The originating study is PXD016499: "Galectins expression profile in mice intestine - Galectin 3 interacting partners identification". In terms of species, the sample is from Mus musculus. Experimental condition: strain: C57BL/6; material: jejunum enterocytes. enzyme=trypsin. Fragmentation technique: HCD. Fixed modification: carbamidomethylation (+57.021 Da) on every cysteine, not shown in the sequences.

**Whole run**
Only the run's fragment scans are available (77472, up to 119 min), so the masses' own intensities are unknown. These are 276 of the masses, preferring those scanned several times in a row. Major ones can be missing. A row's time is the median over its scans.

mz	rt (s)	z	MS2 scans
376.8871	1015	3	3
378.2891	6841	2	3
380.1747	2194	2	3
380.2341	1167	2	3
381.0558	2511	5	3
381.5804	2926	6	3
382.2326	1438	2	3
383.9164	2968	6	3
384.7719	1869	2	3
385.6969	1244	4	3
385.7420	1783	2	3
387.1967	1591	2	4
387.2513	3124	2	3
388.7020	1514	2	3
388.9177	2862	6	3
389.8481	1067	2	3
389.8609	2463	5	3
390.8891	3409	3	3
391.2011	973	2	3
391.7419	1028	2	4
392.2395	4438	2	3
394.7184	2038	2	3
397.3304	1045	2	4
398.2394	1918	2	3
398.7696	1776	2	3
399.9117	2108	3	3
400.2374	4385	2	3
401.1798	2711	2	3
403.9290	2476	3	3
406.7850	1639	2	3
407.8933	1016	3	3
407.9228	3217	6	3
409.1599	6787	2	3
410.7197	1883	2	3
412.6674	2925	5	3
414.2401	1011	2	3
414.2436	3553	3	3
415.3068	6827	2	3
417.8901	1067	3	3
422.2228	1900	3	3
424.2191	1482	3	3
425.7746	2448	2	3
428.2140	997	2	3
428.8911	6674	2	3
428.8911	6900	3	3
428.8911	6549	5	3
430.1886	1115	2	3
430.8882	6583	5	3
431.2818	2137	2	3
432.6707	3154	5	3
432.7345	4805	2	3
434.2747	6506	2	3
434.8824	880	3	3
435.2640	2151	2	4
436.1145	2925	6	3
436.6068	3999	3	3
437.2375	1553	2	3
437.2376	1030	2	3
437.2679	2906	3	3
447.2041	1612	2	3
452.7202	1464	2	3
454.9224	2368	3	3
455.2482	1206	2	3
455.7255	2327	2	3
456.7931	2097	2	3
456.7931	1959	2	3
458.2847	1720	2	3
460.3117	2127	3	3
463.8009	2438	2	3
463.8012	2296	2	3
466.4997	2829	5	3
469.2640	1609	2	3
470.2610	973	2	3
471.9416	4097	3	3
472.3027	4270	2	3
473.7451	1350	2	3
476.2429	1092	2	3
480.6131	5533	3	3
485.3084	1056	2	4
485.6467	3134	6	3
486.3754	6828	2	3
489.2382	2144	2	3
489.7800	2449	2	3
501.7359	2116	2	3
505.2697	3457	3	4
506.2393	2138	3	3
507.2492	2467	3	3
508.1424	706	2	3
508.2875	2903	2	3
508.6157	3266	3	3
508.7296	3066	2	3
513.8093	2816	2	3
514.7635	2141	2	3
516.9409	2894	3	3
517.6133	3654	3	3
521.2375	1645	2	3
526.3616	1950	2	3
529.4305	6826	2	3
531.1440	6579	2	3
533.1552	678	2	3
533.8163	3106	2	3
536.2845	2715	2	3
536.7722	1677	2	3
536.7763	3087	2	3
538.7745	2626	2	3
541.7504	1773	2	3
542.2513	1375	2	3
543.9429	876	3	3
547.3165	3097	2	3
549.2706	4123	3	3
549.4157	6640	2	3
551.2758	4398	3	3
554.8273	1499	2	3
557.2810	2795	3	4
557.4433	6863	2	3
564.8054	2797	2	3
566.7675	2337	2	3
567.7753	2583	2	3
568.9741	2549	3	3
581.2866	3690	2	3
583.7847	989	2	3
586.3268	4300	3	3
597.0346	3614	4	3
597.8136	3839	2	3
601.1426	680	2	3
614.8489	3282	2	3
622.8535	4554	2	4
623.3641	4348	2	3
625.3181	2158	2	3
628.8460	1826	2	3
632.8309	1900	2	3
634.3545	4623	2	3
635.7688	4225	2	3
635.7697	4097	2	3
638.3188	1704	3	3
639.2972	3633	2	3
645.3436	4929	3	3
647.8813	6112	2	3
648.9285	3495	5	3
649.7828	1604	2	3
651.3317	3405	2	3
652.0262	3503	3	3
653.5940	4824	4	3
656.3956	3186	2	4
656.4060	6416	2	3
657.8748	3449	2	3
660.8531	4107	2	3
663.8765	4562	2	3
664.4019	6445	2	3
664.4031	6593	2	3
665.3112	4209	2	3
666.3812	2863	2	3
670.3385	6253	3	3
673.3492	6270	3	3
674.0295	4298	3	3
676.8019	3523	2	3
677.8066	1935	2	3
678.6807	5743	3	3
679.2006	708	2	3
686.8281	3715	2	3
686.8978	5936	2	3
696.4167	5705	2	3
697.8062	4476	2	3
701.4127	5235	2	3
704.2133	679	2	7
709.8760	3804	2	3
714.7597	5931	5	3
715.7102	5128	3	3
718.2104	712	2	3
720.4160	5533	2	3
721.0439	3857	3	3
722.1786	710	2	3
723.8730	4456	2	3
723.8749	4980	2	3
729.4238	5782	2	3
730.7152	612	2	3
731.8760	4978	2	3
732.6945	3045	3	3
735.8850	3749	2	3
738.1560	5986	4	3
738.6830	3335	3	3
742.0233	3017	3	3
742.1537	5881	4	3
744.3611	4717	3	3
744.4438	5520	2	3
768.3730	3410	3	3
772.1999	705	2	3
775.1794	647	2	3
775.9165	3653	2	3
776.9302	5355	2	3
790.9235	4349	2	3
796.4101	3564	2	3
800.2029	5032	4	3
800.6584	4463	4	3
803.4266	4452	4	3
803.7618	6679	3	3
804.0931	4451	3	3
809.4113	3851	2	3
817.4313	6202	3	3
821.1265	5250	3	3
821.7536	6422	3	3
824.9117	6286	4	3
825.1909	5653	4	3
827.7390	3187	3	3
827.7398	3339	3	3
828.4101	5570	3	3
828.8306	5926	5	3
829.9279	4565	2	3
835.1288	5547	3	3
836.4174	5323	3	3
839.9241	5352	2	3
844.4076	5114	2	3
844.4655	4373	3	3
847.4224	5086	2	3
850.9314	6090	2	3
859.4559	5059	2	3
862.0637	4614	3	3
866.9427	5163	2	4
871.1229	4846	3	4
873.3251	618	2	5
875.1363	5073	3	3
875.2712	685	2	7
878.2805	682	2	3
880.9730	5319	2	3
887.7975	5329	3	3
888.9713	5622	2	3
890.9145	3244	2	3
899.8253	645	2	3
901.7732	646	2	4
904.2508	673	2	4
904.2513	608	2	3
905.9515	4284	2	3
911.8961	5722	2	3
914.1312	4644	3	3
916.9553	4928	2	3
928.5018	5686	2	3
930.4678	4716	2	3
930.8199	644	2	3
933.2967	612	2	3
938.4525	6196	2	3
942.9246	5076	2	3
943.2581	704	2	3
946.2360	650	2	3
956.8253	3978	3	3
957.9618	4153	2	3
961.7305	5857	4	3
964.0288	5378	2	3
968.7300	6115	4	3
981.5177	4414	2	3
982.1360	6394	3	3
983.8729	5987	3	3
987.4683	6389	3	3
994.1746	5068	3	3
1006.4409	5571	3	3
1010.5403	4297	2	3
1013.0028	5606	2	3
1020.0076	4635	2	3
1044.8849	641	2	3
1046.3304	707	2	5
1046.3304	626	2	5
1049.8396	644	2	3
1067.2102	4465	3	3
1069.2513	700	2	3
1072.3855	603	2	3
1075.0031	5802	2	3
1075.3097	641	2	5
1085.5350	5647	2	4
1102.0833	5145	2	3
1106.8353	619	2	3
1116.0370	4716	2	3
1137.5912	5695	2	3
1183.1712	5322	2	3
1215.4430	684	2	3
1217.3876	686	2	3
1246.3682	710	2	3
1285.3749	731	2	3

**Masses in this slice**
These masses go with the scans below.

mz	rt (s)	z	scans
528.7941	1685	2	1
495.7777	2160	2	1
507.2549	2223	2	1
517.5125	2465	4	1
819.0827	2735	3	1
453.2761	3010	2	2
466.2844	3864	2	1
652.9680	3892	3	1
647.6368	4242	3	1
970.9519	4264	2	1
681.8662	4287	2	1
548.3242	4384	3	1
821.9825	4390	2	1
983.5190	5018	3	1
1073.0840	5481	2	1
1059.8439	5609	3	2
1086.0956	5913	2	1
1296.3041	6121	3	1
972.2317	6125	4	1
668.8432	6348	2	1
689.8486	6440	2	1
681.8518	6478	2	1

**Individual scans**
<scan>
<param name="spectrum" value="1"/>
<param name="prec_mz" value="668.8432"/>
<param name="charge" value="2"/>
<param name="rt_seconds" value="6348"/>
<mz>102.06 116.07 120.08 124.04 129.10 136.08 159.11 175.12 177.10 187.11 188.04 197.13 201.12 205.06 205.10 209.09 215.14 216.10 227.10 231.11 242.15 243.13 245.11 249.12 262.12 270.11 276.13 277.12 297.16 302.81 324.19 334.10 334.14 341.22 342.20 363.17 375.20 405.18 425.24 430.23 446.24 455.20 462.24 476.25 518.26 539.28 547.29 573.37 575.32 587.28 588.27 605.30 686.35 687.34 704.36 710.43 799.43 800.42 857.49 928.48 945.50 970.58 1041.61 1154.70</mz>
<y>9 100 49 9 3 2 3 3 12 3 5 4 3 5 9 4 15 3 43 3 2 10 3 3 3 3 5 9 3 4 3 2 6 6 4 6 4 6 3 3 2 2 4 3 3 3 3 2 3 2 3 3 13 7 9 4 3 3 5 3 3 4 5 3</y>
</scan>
Matched peaks: {"a1": 102.06, "y1": 116.07, "immonium F": 120.08, "GF-CO internal": 177.10, "VT internal": 201.12, "GF internal": 205.10, "a2": 215.14, "TN internal": 216.10, "y2-H2O": 227.10, "LAG internal": 242.15, "b2": 243.13, "y2": 245.11, "FE-CO internal": 249.12, "NF internal": 262.12, "AGF internal": 276.13, "FE internal": 277.12, "b3-H2O": 324.19, "GFE internal": 334.14, "b3": 342.20, "TNF internal": 363.17, "NFL internal": 375.20, "AGFE internal": 405.18, "b4-H2O": 425.24, "NFLA internal": 446.24, "VTNF internal": 462.24, "TNFL internal": 476.25, "b5-H2O": 539.28, "b6-H2O": 686.35, "b6-NH3": 687.34, "b6": 704.36, "b7-H2O": 799.43, "b7-NH3": 800.42, "b9-NH3": 928.48, "b9": 945.50}
Putative peptide: EIVTNFLAGFEP
Certainty: 99%

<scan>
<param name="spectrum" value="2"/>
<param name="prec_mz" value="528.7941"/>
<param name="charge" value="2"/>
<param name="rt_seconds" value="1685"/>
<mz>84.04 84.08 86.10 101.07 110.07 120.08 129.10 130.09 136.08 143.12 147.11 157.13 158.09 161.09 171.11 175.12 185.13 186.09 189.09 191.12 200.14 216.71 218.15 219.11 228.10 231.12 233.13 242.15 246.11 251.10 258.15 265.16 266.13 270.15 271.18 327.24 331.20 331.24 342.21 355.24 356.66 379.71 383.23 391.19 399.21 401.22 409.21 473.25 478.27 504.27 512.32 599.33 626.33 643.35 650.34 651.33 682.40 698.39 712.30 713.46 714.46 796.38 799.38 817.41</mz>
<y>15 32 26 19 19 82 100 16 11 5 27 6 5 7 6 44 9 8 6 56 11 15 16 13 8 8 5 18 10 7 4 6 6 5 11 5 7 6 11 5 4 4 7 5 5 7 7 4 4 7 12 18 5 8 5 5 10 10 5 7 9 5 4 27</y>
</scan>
Matched peaks: {"immonium L/I": 86.10, "immonium H": 110.07, "y1-NH3": 158.09, "a2": 161.09, "y1": 175.12, "b2": 189.09, "b3-H2O": 228.10, "b3": 246.11, "y3": 399.21, "y9²⁺": 478.27, "y5": 599.33, "y6": 698.39}
Putative peptide: TSGLVSLHSR
Certainty: 99%

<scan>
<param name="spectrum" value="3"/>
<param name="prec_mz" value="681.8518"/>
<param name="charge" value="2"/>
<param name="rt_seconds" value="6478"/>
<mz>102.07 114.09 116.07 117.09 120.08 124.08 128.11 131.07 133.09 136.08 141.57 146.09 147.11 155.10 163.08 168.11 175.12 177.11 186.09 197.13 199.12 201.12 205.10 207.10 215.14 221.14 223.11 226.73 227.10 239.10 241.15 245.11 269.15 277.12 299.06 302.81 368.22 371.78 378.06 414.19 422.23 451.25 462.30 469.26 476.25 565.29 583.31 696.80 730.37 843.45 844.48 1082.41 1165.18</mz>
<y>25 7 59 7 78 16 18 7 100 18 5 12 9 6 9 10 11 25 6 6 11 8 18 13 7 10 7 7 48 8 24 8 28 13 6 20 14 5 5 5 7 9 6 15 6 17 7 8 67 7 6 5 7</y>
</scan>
Compared with scan 1, this peptide measures about 26.02 Da heavier. Shared peaks include scan 1's y1 and y2. Moved by the same mass: scan 1's b2 to 269.15, b3 to 368.22, b6 to 730.37.
Matched peaks: {"y1": 116.07, "immonium F": 120.08, "VT internal": 201.12, "GF internal": 205.10, "y2-H2O": 227.10, "a2": 241.15, "y2": 245.11, "b2": 269.15, "FE internal": 277.12, "b3": 368.22, "b4-H2O": 451.25, "b4": 469.26, "TNFL internal": 476.25, "b5-H2O": 565.29, "b5": 583.31, "b6": 730.37, "b7": 843.45}
Putative peptide: (+26.02)-EIVTNFLAGFEP
Certainty: 90%

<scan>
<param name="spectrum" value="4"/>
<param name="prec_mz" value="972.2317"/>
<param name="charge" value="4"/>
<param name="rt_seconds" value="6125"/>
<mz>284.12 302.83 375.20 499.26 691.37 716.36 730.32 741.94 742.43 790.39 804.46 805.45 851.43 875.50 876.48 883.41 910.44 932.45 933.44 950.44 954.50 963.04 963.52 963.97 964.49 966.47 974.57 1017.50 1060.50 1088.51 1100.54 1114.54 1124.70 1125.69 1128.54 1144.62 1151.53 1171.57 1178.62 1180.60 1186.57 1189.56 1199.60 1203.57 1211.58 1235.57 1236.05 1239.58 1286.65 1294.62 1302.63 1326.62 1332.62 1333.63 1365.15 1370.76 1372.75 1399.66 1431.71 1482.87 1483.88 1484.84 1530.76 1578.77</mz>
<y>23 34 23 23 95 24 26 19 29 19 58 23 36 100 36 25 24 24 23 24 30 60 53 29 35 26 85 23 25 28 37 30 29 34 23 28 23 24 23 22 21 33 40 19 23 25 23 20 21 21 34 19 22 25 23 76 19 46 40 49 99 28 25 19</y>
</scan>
Matched peaks: {"PEG internal": 284.12, "b4": 499.26, "y6": 691.37, "b12²⁺": 716.36, "y7": 804.46, "y8": 875.50, "y18-H2O²⁺": 964.49, "y9": 974.57, "b20²⁺": 1114.54, "b10-H2O": 1171.57, "y13": 1370.76, "y26²⁺": 1399.66, "b12": 1431.71, "b13": 1578.77}
Putative peptide: FHLTPLSYETLEFASGFASEQCPEGIVAISTNTLR
Certainty: 90%

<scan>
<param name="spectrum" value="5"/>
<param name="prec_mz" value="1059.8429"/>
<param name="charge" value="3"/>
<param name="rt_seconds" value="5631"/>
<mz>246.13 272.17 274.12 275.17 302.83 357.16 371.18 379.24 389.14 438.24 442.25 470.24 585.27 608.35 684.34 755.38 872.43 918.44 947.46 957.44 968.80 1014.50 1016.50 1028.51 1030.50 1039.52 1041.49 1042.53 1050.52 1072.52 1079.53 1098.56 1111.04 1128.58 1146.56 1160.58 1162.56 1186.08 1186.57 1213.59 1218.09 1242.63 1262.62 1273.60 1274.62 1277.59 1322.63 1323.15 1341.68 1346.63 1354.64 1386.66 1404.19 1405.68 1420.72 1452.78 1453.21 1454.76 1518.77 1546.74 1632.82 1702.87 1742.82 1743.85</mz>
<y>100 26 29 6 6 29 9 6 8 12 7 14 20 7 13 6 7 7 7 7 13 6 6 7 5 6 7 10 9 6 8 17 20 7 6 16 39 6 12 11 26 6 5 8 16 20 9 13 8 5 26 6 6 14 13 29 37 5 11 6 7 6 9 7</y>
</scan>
Matched peaks: {"a2": 246.13, "b2": 274.12, "y2": 275.17, "PVC internal": 357.16, "b3": 371.18, "y3": 438.24, "a4": 442.25, "b4": 470.24, "PVCID internal": 585.27, "y5": 608.35, "PVCIDV internal": 684.34, "y6": 755.38, "y7": 918.44, "b8": 957.44, "y9-CH4SO": 1098.56, "y19²⁺": 1111.04, "y20-CH4SO²⁺": 1128.58, "y20²⁺": 1160.58, "y9": 1162.56, "y21-CH4SO²⁺": 1186.08, "y21-CH4SO²⁺ 13C": 1186.57, "y10-CH4SO": 1213.59, "y21²⁺": 1218.09, "y22-CH4SO²⁺": 1242.63, "y22²⁺": 1274.62, "y10": 1277.59, "y11-CH4SO": 1341.68, "y23²⁺": 1354.64, "y24²⁺": 1404.19, "y11": 1405.68, "y12": 1518.77, "y14": 1702.87}
Putative peptide: CLPVCIDVGTDNMALLKDPFYM(+15.99)GLYQK
Certainty: 99%

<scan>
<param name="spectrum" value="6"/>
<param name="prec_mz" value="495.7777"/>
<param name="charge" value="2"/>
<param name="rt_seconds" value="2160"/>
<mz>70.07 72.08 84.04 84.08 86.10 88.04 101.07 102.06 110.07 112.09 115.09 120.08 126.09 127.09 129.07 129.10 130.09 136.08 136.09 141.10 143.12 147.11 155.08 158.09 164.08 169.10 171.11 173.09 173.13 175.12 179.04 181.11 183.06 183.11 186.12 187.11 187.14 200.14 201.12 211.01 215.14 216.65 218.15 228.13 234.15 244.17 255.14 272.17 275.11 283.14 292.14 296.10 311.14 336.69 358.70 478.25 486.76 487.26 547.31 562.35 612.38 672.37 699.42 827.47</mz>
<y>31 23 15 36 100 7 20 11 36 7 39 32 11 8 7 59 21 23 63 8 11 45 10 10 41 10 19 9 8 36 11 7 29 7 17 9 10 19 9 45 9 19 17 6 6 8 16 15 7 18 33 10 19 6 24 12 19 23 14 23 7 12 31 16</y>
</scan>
Matched peaks: {"immonium P": 70.07, "immonium V": 72.08, "immonium Q-NH3": 84.04, "immonium L/I": 86.10, "immonium Q": 101.07, "immonium H": 110.07, "immonium R-NH3": 112.09, "a1": 136.09, "y1-NH3": 158.09, "b1": 164.08, "y1": 175.12, "y2-NH3": 255.14, "y2": 272.17, "b2-NH3": 275.11, "b2": 292.14, "precursor-NH3²⁺": 487.26, "y5": 612.38, "y6": 699.42, "y7": 827.47}
Putative peptide: (+26.02)-HQSVQLPR
Certainty: 85%

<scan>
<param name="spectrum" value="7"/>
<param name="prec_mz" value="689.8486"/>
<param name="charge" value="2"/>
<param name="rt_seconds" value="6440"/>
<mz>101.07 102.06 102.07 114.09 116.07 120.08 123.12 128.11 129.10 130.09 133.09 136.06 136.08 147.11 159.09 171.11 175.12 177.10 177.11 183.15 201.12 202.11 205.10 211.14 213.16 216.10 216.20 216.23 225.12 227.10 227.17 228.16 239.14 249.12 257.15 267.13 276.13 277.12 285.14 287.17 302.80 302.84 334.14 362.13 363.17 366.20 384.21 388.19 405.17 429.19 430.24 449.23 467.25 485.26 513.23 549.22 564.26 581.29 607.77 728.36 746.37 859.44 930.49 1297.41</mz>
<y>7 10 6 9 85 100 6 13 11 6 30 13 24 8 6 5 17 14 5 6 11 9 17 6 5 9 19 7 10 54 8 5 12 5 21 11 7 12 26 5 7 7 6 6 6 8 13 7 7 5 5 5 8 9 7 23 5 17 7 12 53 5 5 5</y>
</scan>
Compared with scan 1, this peptide measures about 42.01 Da heavier. The peaks in common include scan 1's y1. Moved by the same mass: scan 1's b2 to 285.14, b3 to 384.21, b6 to 746.37.
Matched peaks: {"immonium E": 102.06, "y1": 116.07, "immonium F": 120.08, "GF-CO internal": 177.10, "VT internal": 201.12, "GF internal": 205.10, "IV internal": 213.16, "TN internal": 216.10, "y2-H2O": 227.10, "FE-CO internal": 249.12, "a2": 257.15, "b2-H2O": 267.13, "AGF internal": 276.13, "FE internal": 277.12, "b2": 285.14, "GFE internal": 334.14, "TNF internal": 363.17, "b3-H2O": 366.20, "b3": 384.21, "b4-H2O": 467.25, "b4": 485.26, "b5-H2O": 581.29, "b6-H2O": 728.36, "b6": 746.37, "b7": 859.44, "b8": 930.49}
Putative peptide: (+42.01)-EIVTNFLAGFEP
Certainty: 85%

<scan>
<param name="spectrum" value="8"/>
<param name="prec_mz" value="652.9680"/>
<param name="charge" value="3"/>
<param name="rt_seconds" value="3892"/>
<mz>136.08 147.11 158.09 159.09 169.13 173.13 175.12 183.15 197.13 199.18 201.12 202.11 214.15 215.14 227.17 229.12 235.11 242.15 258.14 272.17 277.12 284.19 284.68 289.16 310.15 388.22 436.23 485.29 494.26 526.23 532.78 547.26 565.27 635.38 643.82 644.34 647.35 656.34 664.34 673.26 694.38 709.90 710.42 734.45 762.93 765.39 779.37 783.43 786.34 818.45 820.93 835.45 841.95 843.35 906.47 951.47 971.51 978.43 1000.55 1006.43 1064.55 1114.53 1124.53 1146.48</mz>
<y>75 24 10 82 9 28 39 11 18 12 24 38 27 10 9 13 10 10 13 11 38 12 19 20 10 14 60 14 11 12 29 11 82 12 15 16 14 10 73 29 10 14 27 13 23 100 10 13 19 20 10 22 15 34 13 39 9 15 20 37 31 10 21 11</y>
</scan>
Matched peaks: {"immonium Y": 136.08, "y1-NH3": 158.09, "immonium W": 159.09, "TV-CO internal": 173.13, "y1": 175.12, "TV internal": 201.12, "VE internal": 229.12, "EF internal": 277.12, "y3": 289.16, "b3": 310.15, "y4": 436.23, "b5": 526.23, "y5-H2O": 547.26, "y5": 565.27, "y6": 664.34, "b6": 673.26, "y7": 765.39, "b8-CH4SO": 779.37, "b7": 786.34, "y8": 951.47, "a9": 978.43, "b9": 1006.43, "y9": 1114.53}
Putative peptide: TAHSEM(+15.99)IGYWTVEFGGR
Certainty: 99%

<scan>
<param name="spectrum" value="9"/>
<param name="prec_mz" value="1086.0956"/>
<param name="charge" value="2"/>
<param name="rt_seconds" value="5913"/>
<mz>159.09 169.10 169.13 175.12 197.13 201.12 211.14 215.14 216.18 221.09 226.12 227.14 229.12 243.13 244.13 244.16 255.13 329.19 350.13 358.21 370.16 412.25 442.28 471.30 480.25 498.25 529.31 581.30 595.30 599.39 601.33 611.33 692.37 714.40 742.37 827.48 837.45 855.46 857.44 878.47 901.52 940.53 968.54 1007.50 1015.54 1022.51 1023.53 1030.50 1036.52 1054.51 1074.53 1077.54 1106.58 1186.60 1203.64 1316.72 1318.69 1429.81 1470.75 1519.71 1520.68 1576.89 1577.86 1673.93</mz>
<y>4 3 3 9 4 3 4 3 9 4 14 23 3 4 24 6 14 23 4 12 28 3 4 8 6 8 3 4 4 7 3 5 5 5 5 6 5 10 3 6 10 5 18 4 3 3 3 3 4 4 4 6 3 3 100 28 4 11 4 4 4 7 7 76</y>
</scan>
Matched peaks: {"PV-CO internal": 169.13, "y1": 175.12, "PV internal": 197.13, "SI internal": 201.12, "LP internal": 211.14, "a2": 227.14, "LD internal": 229.12, "DK internal": 244.13, "b2": 255.13, "y3": 329.19, "PFL internal": 358.21, "b3": 370.16, "y4": 442.28, "PFLL internal": 471.30, "b4-H2O": 480.25, "b4": 498.25, "y5": 529.31, "b5": 595.30, "y6": 692.37, "b6": 742.37, "y15²⁺": 837.45, "b7": 855.46, "y8": 878.47, "y16²⁺": 901.52, "b8": 968.54, "y10": 1106.58, "y11-NH3": 1186.60, "y11": 1203.64, "y12": 1316.72, "y13": 1429.81, "y14": 1576.89, "y15": 1673.93}
Putative peptide: (+26.02)-DLDKPFLLPVESVYSIPGR
Certainty: 85%

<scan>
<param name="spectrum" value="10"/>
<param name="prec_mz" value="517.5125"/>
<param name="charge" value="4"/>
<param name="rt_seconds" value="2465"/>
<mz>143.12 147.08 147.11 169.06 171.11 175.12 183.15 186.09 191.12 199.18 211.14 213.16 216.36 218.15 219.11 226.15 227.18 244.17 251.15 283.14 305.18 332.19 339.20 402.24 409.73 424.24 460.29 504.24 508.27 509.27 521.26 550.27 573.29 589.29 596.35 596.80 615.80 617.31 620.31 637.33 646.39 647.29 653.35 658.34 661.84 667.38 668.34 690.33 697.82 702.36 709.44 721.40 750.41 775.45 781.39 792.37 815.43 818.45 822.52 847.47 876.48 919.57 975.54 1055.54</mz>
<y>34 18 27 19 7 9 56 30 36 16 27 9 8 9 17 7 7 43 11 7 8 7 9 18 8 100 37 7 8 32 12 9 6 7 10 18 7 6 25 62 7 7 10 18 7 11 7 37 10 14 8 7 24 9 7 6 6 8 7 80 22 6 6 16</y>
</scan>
Matched peaks: no assignments
Putative peptide: no reliable match
Seems to contain ions of: ANPIQGFSAK (2+, m/z 516.78): y1 147.11, b2 186.09, y2 218.15, b3 283.14, y3 305.18, y5 509.27, y6 637.33, y7 750.41, y8 847.47

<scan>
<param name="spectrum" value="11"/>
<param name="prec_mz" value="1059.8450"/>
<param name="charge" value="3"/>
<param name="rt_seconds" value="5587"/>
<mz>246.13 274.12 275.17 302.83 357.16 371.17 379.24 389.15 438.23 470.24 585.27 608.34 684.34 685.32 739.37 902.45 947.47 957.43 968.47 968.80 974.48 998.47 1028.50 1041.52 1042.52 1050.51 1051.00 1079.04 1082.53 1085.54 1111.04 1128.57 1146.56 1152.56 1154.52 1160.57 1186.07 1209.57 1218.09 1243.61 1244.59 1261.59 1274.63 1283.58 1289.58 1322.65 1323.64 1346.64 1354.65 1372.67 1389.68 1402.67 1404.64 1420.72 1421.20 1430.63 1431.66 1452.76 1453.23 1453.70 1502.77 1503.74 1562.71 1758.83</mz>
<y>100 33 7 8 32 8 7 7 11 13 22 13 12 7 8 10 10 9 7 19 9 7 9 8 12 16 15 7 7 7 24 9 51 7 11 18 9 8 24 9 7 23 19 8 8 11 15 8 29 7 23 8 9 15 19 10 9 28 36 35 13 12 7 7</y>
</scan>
Same precursor as scan 5. A modification may sit on another residue here, which would move the fragments between the two sites. Recurring here: that scan's y2, y3, y5, y19²⁺, y20²⁺, y21²⁺, y22²⁺ and y23²⁺.
Matched peaks: {"a2": 246.13, "b2": 274.12, "y2": 275.17, "PVC internal": 357.16, "b3": 371.17, "CID internal": 389.15, "y3": 438.23, "b4": 470.24, "PVCID internal": 585.27, "y5": 608.34, "PVCIDV internal": 684.34, "y6": 739.37, "y7": 902.45, "y25³⁺": 968.80, "y16²⁺": 974.48, "y19-CH4SO²⁺": 1079.04, "y18²⁺": 1082.53, "y19²⁺": 1111.04, "y20-CH4SO²⁺": 1128.57, "y9": 1146.56, "y20²⁺": 1160.57, "y21-NH3²⁺": 1209.57, "y21²⁺": 1218.09, "y10": 1261.59, "y22²⁺": 1274.63, "y23²⁺": 1354.65, "y11-NH3": 1372.67, "y11": 1389.68, "y12": 1502.77}
Putative peptide: CLPVCIDVGTDNM(+15.99)ALLKDPFYMGLYQK
Certainty: 99%

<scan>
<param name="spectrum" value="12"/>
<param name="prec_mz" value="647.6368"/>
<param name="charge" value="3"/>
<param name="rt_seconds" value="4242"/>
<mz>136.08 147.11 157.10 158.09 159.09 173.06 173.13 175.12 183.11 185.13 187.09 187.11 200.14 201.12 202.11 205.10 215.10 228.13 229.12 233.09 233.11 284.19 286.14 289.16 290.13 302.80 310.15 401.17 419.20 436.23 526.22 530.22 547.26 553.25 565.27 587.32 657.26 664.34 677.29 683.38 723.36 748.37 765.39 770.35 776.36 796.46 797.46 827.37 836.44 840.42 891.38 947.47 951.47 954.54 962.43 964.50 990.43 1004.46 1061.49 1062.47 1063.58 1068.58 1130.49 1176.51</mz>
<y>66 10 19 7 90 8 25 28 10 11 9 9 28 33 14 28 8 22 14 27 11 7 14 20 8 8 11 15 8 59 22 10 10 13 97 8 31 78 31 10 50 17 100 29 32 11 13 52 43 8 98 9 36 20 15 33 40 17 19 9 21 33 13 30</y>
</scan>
Relative to scan 8, this peptide measures about 15.99 Da lighter. Recurring here: that scan's b5, y1, y3, y4, y5, y6, y7 and y8. Shifted by that mass: scan 8's b6 to 657.26, b7 to 770.35, b9 to 990.43.
Matched peaks: {"immonium Y": 136.08, "y1-NH3": 158.09, "immonium W": 159.09, "TV-CO internal": 173.13, "y1": 175.12, "TV-H2O internal": 183.11, "TV internal": 201.12, "VE internal": 229.12, "y3": 289.16, "b3": 310.15, "y4-NH3": 419.20, "y4": 436.23, "b5": 526.22, "y5-H2O": 547.26, "y5": 565.27, "b6": 657.26, "y6": 664.34, "y7-NH3": 748.37, "y7": 765.39, "b7": 770.35, "b8": 827.37, "y8": 951.47, "a9": 962.43, "b9": 990.43, "b10": 1176.51}
Putative peptide: TAHSEMIGYWTVEFGGR
Certainty: 99%

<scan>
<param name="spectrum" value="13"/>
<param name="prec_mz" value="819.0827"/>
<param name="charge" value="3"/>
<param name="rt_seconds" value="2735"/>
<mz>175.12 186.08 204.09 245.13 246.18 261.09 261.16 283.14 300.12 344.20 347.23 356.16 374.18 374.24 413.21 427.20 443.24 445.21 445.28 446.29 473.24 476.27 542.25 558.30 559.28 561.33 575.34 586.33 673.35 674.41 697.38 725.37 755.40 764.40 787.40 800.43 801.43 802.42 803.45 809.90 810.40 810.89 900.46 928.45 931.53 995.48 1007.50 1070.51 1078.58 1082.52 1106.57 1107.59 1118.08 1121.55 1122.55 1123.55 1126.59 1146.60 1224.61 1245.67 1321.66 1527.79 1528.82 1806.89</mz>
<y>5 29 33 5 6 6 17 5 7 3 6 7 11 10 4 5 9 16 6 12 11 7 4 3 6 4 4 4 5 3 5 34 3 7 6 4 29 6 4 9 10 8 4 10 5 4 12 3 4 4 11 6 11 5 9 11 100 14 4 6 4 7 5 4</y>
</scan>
Matched peaks: no assignments
Putative peptide: no reliable match

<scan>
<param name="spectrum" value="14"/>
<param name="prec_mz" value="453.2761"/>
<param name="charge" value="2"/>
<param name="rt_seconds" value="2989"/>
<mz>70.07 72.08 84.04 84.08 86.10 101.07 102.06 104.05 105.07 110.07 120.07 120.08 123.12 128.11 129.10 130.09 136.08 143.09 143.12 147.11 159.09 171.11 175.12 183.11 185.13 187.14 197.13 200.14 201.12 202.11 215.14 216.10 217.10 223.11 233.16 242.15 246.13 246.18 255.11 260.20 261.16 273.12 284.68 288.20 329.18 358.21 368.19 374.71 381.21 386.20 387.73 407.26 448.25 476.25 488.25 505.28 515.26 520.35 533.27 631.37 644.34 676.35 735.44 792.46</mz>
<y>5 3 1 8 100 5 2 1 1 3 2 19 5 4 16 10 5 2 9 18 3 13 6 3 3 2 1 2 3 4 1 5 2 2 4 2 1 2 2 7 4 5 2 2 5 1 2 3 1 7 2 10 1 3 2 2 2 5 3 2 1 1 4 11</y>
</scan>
Matched peaks: {"immonium Q-NH3": 84.04, "immonium K-NH3": 84.08, "immonium L/I": 86.10, "immonium Q": 101.07, "immonium F": 120.08, "y1-H2O": 129.10, "y1-NH3": 130.09, "a2": 143.12, "y1": 147.11, "b2": 171.11, "SQ internal": 216.10, "IF-CO internal": 233.16, "QI internal": 242.15, "GSQ-H2O internal": 255.11, "y2": 260.20, "IF internal": 261.16, "GSQ internal": 273.12, "SQI internal": 329.18, "a4": 358.21, "b4-H2O": 368.19, "b4": 386.20, "y7-H2O²⁺": 387.73, "y3": 407.26, "SQIF internal": 476.25, "y4": 520.35, "y5-NH3": 631.37, "y6": 735.44, "y7": 792.46}
Putative peptide: LGSQIFIK
Certainty: 99%

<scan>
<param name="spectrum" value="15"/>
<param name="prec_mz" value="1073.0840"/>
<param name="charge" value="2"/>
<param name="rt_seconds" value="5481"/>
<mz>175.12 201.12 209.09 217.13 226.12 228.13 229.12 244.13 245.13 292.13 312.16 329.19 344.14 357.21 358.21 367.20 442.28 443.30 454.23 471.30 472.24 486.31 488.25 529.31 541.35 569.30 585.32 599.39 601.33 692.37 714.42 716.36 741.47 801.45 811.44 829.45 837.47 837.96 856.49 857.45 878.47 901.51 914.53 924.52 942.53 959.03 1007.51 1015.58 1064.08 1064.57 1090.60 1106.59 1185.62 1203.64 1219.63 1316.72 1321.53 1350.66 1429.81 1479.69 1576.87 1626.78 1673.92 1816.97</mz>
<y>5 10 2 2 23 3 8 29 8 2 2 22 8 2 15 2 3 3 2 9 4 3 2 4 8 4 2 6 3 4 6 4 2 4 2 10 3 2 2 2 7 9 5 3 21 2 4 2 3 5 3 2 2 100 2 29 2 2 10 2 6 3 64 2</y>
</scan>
Against scan 9, this peptide measures about 26.02 Da lighter. The peaks in common include that scan's y10, y11, y12, y13, y14, y15, y15²⁺ and y16²⁺. Shifted by that mass: scan 9's b3 to 344.14, b4 to 472.24, b6 to 716.36, b7 to 829.45, b8 to 942.53.
Matched peaks: {"y1": 175.12, "a2": 201.12, "PF-CO internal": 217.13, "b2": 229.12, "DK internal": 244.13, "PF internal": 245.13, "y3-NH3": 312.16, "y3": 329.19, "b3": 344.14, "LDK internal": 357.21, "PFL internal": 358.21, "y4": 442.28, "b4-H2O": 454.23, "PFLL internal": 471.30, "b4": 472.24, "KPFL internal": 486.31, "DKPF internal": 488.25, "y5": 529.31, "b5": 569.30, "y6": 692.37, "b6": 716.36, "a7": 801.45, "b7-H2O": 811.44, "b7": 829.45, "y15²⁺": 837.47, "y8": 878.47, "y16²⁺": 901.51, "a8": 914.53, "b8-H2O": 924.52, "b8": 942.53, "y17²⁺": 959.03, "y9": 1007.51, "y18²⁺": 1015.58, "precursor-H2O²⁺": 1064.08, "precursor-NH3²⁺": 1064.57, "y10": 1106.59, "y11-H2O": 1185.62, "y11": 1203.64, "y12": 1316.72, "y13": 1429.81, "y14": 1576.87, "y15": 1673.92, "b16": 1816.97}
Putative peptide: DLDKPFLLPVESVYSIPGR
Certainty: 99%

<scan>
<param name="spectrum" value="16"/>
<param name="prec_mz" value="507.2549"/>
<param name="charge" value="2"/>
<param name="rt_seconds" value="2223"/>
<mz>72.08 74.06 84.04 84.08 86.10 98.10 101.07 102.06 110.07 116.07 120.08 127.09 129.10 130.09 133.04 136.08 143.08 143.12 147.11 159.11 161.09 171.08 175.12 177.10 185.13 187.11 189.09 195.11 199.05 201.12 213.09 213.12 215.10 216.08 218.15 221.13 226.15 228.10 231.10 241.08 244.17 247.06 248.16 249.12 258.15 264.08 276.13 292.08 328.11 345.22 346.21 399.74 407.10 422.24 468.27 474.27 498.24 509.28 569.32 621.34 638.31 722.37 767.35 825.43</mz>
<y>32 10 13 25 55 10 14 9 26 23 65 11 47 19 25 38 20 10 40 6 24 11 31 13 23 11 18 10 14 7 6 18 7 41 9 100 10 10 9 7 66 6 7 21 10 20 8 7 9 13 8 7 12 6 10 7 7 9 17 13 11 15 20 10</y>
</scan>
Matched peaks: {"immonium T": 74.06, "immonium Q-NH3": 84.04, "immonium K-NH3": 84.08, "immonium Q": 101.07, "immonium F": 120.08, "y1-H2O": 129.10, "y1-NH3": 130.09, "y1": 147.11, "a2": 161.09, "b2-H2O": 171.08, "b2": 189.09, "y2-NH3": 201.12, "y2": 218.15, "b3-H2O": 228.10, "y3": 346.21, "y4": 474.27, "precursor-H2O²⁺": 498.24, "y5": 621.34, "y7": 825.43}
Putative peptide: STGFFQQAK
Certainty: 99%

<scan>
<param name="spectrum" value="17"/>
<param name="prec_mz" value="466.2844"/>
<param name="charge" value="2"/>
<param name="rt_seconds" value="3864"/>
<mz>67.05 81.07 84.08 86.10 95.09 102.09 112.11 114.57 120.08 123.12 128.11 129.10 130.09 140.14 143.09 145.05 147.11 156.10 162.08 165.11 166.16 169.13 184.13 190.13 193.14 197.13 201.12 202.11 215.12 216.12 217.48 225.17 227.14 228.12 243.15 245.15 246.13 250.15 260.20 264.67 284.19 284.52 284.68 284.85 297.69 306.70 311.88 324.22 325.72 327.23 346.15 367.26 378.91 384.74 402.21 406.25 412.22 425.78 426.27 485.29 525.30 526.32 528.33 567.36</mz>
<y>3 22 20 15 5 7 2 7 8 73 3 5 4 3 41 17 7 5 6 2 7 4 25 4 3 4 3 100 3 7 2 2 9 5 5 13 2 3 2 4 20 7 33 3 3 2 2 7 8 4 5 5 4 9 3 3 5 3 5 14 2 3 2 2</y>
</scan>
Matched peaks: {"immonium K-NH3": 84.08, "immonium L/I": 86.10, "a1": 112.11, "immonium F": 120.08, "y1-H2O": 129.10, "y1-NH3": 130.09, "y1": 147.11, "a2": 169.13, "b2": 197.13, "y2": 260.20, "b4": 412.22, "b5": 525.30}
Putative peptide: (+26.02)-LGSQIFIK
Certainty: 40%

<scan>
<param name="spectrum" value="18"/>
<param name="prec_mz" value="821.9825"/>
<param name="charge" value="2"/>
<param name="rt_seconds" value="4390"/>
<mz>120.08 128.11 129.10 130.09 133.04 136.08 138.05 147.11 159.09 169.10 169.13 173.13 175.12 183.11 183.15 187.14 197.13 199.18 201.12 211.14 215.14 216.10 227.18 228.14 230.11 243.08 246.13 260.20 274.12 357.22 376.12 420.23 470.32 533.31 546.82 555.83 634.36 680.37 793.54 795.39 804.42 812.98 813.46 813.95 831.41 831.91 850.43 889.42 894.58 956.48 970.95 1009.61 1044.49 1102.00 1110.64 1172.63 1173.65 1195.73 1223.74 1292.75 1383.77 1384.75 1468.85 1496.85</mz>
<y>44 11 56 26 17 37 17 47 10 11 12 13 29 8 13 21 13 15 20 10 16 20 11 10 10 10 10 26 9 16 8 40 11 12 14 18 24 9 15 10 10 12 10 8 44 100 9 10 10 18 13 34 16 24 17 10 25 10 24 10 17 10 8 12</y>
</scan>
Matched peaks: {"y1-H2O": 129.10, "y1-NH3": 130.09, "immonium C(cam)": 133.04, "y1": 147.11, "a2": 173.13, "b2-H2O": 183.11, "b2": 201.12, "y2": 260.20, "b3": 357.22, "y3": 420.23, "b4": 470.32, "y4": 533.31, "b10-H2O²⁺": 546.82, "b10²⁺": 555.83, "y5": 634.36, "b7": 793.54, "precursor-H2O²⁺": 812.98, "precursor-NH3²⁺": 813.46, "y7": 850.43, "b8": 894.58, "b9": 1009.61, "b10": 1110.64, "y10": 1173.65, "a11": 1195.73, "b11": 1223.74, "b12": 1383.77, "a13": 1468.85, "b13": 1496.85}
Putative peptide: VTRLPLLTDTLCLK
Certainty: 99%

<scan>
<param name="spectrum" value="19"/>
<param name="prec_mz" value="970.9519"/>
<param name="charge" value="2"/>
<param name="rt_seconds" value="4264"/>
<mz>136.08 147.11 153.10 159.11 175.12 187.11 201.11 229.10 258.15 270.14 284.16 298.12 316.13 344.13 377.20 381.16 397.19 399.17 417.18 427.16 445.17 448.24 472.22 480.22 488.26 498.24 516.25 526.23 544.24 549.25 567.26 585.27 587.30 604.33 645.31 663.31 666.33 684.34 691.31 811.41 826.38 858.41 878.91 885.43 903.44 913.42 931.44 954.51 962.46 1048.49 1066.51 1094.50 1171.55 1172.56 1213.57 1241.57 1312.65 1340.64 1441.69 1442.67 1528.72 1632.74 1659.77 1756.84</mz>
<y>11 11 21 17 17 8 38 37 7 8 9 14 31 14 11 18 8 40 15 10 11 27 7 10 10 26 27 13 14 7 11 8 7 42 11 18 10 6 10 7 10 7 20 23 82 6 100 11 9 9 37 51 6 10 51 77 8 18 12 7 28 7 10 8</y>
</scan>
Matched peaks: {"immonium Y": 136.08, "y1": 175.12, "b4": 397.19, "b5": 526.23, "y9-NH3²⁺": 549.25, "y10": 1171.55}
Putative peptide: TAHSEMIGYWTVEFGGR
Certainty: 90%

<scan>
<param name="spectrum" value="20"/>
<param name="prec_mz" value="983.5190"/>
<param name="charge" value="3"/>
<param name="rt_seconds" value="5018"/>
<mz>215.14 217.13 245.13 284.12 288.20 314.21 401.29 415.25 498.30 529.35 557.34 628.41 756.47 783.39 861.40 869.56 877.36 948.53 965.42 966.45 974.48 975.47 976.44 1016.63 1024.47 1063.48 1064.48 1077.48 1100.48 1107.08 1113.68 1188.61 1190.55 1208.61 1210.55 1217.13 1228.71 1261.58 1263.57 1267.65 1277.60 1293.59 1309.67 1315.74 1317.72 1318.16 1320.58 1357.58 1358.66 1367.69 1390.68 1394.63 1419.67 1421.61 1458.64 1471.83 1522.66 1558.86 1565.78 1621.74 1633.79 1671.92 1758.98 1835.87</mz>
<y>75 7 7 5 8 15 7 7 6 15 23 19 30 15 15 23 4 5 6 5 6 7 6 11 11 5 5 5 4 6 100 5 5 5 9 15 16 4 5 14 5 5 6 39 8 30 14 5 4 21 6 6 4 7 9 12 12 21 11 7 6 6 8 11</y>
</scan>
Matched peaks: {"b2": 215.14, "PF-CO internal": 217.13, "PF internal": 245.13, "y2": 288.20, "b3": 314.21, "y3": 401.29, "b4": 415.25, "b5-H2O": 498.30, "y4": 529.35, "y9²⁺": 557.34, "y5": 628.41, "y6": 756.47, "y7": 869.56, "y17²⁺": 948.53, "y8": 1016.63, "y20²⁺": 1107.08, "y9": 1113.68, "y21²⁺": 1188.61, "y22-NH3²⁺": 1208.61, "y22²⁺": 1217.13, "y10": 1228.71, "y23²⁺": 1267.65, "b12": 1277.60, "y11": 1315.74, "b13": 1390.68, "y13": 1471.83, "y14": 1558.86, "b16": 1633.79, "y16": 1758.98, "b18": 1835.87}
Putative peptide: TLVTTGYSTEHSISGVSDPFLQVQILR
Certainty: 99%

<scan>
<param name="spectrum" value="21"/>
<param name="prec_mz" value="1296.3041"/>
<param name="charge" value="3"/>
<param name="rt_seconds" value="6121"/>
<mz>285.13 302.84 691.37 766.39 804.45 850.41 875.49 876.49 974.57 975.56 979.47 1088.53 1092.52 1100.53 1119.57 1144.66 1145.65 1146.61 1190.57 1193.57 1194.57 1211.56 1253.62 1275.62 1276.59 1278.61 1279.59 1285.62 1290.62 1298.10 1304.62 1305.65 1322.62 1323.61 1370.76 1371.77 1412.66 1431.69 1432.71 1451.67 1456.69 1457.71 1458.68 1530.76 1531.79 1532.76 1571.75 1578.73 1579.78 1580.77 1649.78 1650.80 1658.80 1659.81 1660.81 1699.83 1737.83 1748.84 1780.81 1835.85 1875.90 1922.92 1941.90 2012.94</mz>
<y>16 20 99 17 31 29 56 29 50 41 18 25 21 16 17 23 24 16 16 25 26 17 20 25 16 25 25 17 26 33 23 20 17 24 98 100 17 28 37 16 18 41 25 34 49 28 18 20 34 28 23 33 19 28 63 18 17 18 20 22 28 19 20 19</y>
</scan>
Matched peaks: {"b2": 285.13, "y6": 691.37, "y7": 804.45, "y8": 875.49, "y9": 974.57, "b9": 1088.53, "y11": 1144.66, "precursor-NH3³⁺": 1290.62, "y13": 1370.76, "y13 13C": 1371.77, "b12": 1431.69, "y14": 1530.76, "y29-H2O²⁺": 1580.77, "b14": 1649.78, "b14 13C": 1650.80, "y15": 1659.81, "y17": 1875.90, "b17-H2O": 1922.92}
Putative peptide: FHLTPLSYETLEFASGFASEQ(+0.98)CPEGIVAISTNTLR
Certainty: 25%
Competing matches: FHLTPLSYETLEFASGFASEQCPEGIVAISTNTLR isolated at M+1 (prob. 10%)

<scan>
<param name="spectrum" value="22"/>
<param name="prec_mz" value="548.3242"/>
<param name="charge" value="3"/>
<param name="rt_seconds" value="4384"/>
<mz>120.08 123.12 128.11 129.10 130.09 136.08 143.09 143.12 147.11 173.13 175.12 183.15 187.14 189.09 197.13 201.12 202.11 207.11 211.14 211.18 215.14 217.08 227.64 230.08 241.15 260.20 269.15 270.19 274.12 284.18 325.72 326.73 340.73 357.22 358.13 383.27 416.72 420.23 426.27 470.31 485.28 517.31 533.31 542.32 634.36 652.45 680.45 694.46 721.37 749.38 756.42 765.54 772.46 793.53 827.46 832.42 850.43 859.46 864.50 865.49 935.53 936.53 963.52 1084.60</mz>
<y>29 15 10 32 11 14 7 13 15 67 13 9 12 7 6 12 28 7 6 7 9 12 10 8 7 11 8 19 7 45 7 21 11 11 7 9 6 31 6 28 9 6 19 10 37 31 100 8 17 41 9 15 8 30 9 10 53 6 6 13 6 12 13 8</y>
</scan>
Same neutral mass as scan 18, in a different charge state and at about the same time. Shared peaks include that scan's b4, b7, y1, y2, y3, y4, y5 and y7.
Matched peaks: {"y1-H2O": 129.10, "y1-NH3": 130.09, "y1": 147.11, "a2": 173.13, "LP-CO internal": 183.15, "LT-CO internal": 187.14, "TD-CO internal": 189.09, "LT-H2O internal": 197.13, "b2": 201.12, "y3-NH3²⁺": 202.11, "LP internal": 211.14, "LT internal": 215.14, "TD internal": 217.08, "y2": 260.20, "LC internal": 274.12, "b5²⁺": 284.18, "b6²⁺": 340.73, "b3": 357.22, "y7-H2O²⁺": 416.72, "y3": 420.23, "b4": 470.31, "y4": 533.31, "precursor-H2O³⁺": 542.32, "y5": 634.36, "a6": 652.45, "b6": 680.45, "y6": 749.38, "a7": 765.54, "b7": 793.53, "y7-H2O": 832.42, "y7": 850.43, "y8": 963.52}
Putative peptide: VTRLPLLTDTLCLK
Certainty: 99%

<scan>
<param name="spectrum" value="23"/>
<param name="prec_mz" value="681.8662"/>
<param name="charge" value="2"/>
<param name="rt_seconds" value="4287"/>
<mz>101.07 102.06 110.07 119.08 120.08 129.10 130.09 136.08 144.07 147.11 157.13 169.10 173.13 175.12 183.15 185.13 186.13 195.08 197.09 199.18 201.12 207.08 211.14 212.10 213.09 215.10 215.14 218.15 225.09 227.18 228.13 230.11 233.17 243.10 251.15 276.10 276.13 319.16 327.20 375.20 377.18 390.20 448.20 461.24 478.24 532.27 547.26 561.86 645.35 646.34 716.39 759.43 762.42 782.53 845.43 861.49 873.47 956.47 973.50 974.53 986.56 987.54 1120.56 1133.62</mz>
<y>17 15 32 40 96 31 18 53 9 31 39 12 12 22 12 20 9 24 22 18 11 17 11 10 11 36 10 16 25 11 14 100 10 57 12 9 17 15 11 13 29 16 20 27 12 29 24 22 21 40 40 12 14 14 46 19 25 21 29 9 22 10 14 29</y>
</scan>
Matched peaks: {"immonium Q": 101.07, "immonium F": 120.08, "y1-H2O": 129.10, "y1-NH3": 130.09, "y1": 147.11, "y2-NH3": 201.12, "b2-H2O": 212.10, "b2-NH3": 213.09, "y2": 218.15, "b2": 230.11, "NIV internal": 327.20, "FLN internal": 375.20, "b3": 377.18, "y4": 448.20, "y6": 646.34, "y7": 759.43, "y8": 873.47, "y9": 986.56, "y10": 1133.62}
Putative peptide: TQFLNIVVDDAK
Certainty: 99%

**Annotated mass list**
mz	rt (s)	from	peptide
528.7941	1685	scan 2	TSGLVSLHSR
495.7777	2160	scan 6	(+26.02)-HQSVQLPR
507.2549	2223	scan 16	STGFFQQAK
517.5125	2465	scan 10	unassigned
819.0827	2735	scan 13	unassigned
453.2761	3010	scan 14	LGSQIFIK
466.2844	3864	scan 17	(+26.02)-LGSQIFIK (only a guess)
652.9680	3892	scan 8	TAHSEM(+15.99)IGYWTVEFGGR
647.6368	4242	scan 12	TAHSEMIGYWTVEFGGR
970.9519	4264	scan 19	TAHSEMIGYWTVEFGGR
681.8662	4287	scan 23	TQFLNIVVDDAK
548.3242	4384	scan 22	VTRLPLLTDTLCLK
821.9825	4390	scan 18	VTRLPLLTDTLCLK
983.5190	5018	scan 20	TLVTTGYSTEHSISGVSDPFLQVQILR
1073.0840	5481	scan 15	DLDKPFLLPVESVYSIPGR
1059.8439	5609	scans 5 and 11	CLPVCIDVGTDNM(+15.99)ALLKDPFYMGLYQK
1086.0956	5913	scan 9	(+26.02)-DLDKPFLLPVESVYSIPGR
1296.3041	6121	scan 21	FHLTPLSYETLEFASGFASEQ(+0.98)CPEGIVAISTNTLR (only a guess)
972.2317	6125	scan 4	FHLTPLSYETLEFASGFASEQCPEGIVAISTNTLR
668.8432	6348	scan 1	EIVTNFLAGFEP
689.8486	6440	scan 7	(+42.01)-EIVTNFLAGFEP
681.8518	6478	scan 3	(+26.02)-EIVTNFLAGFEP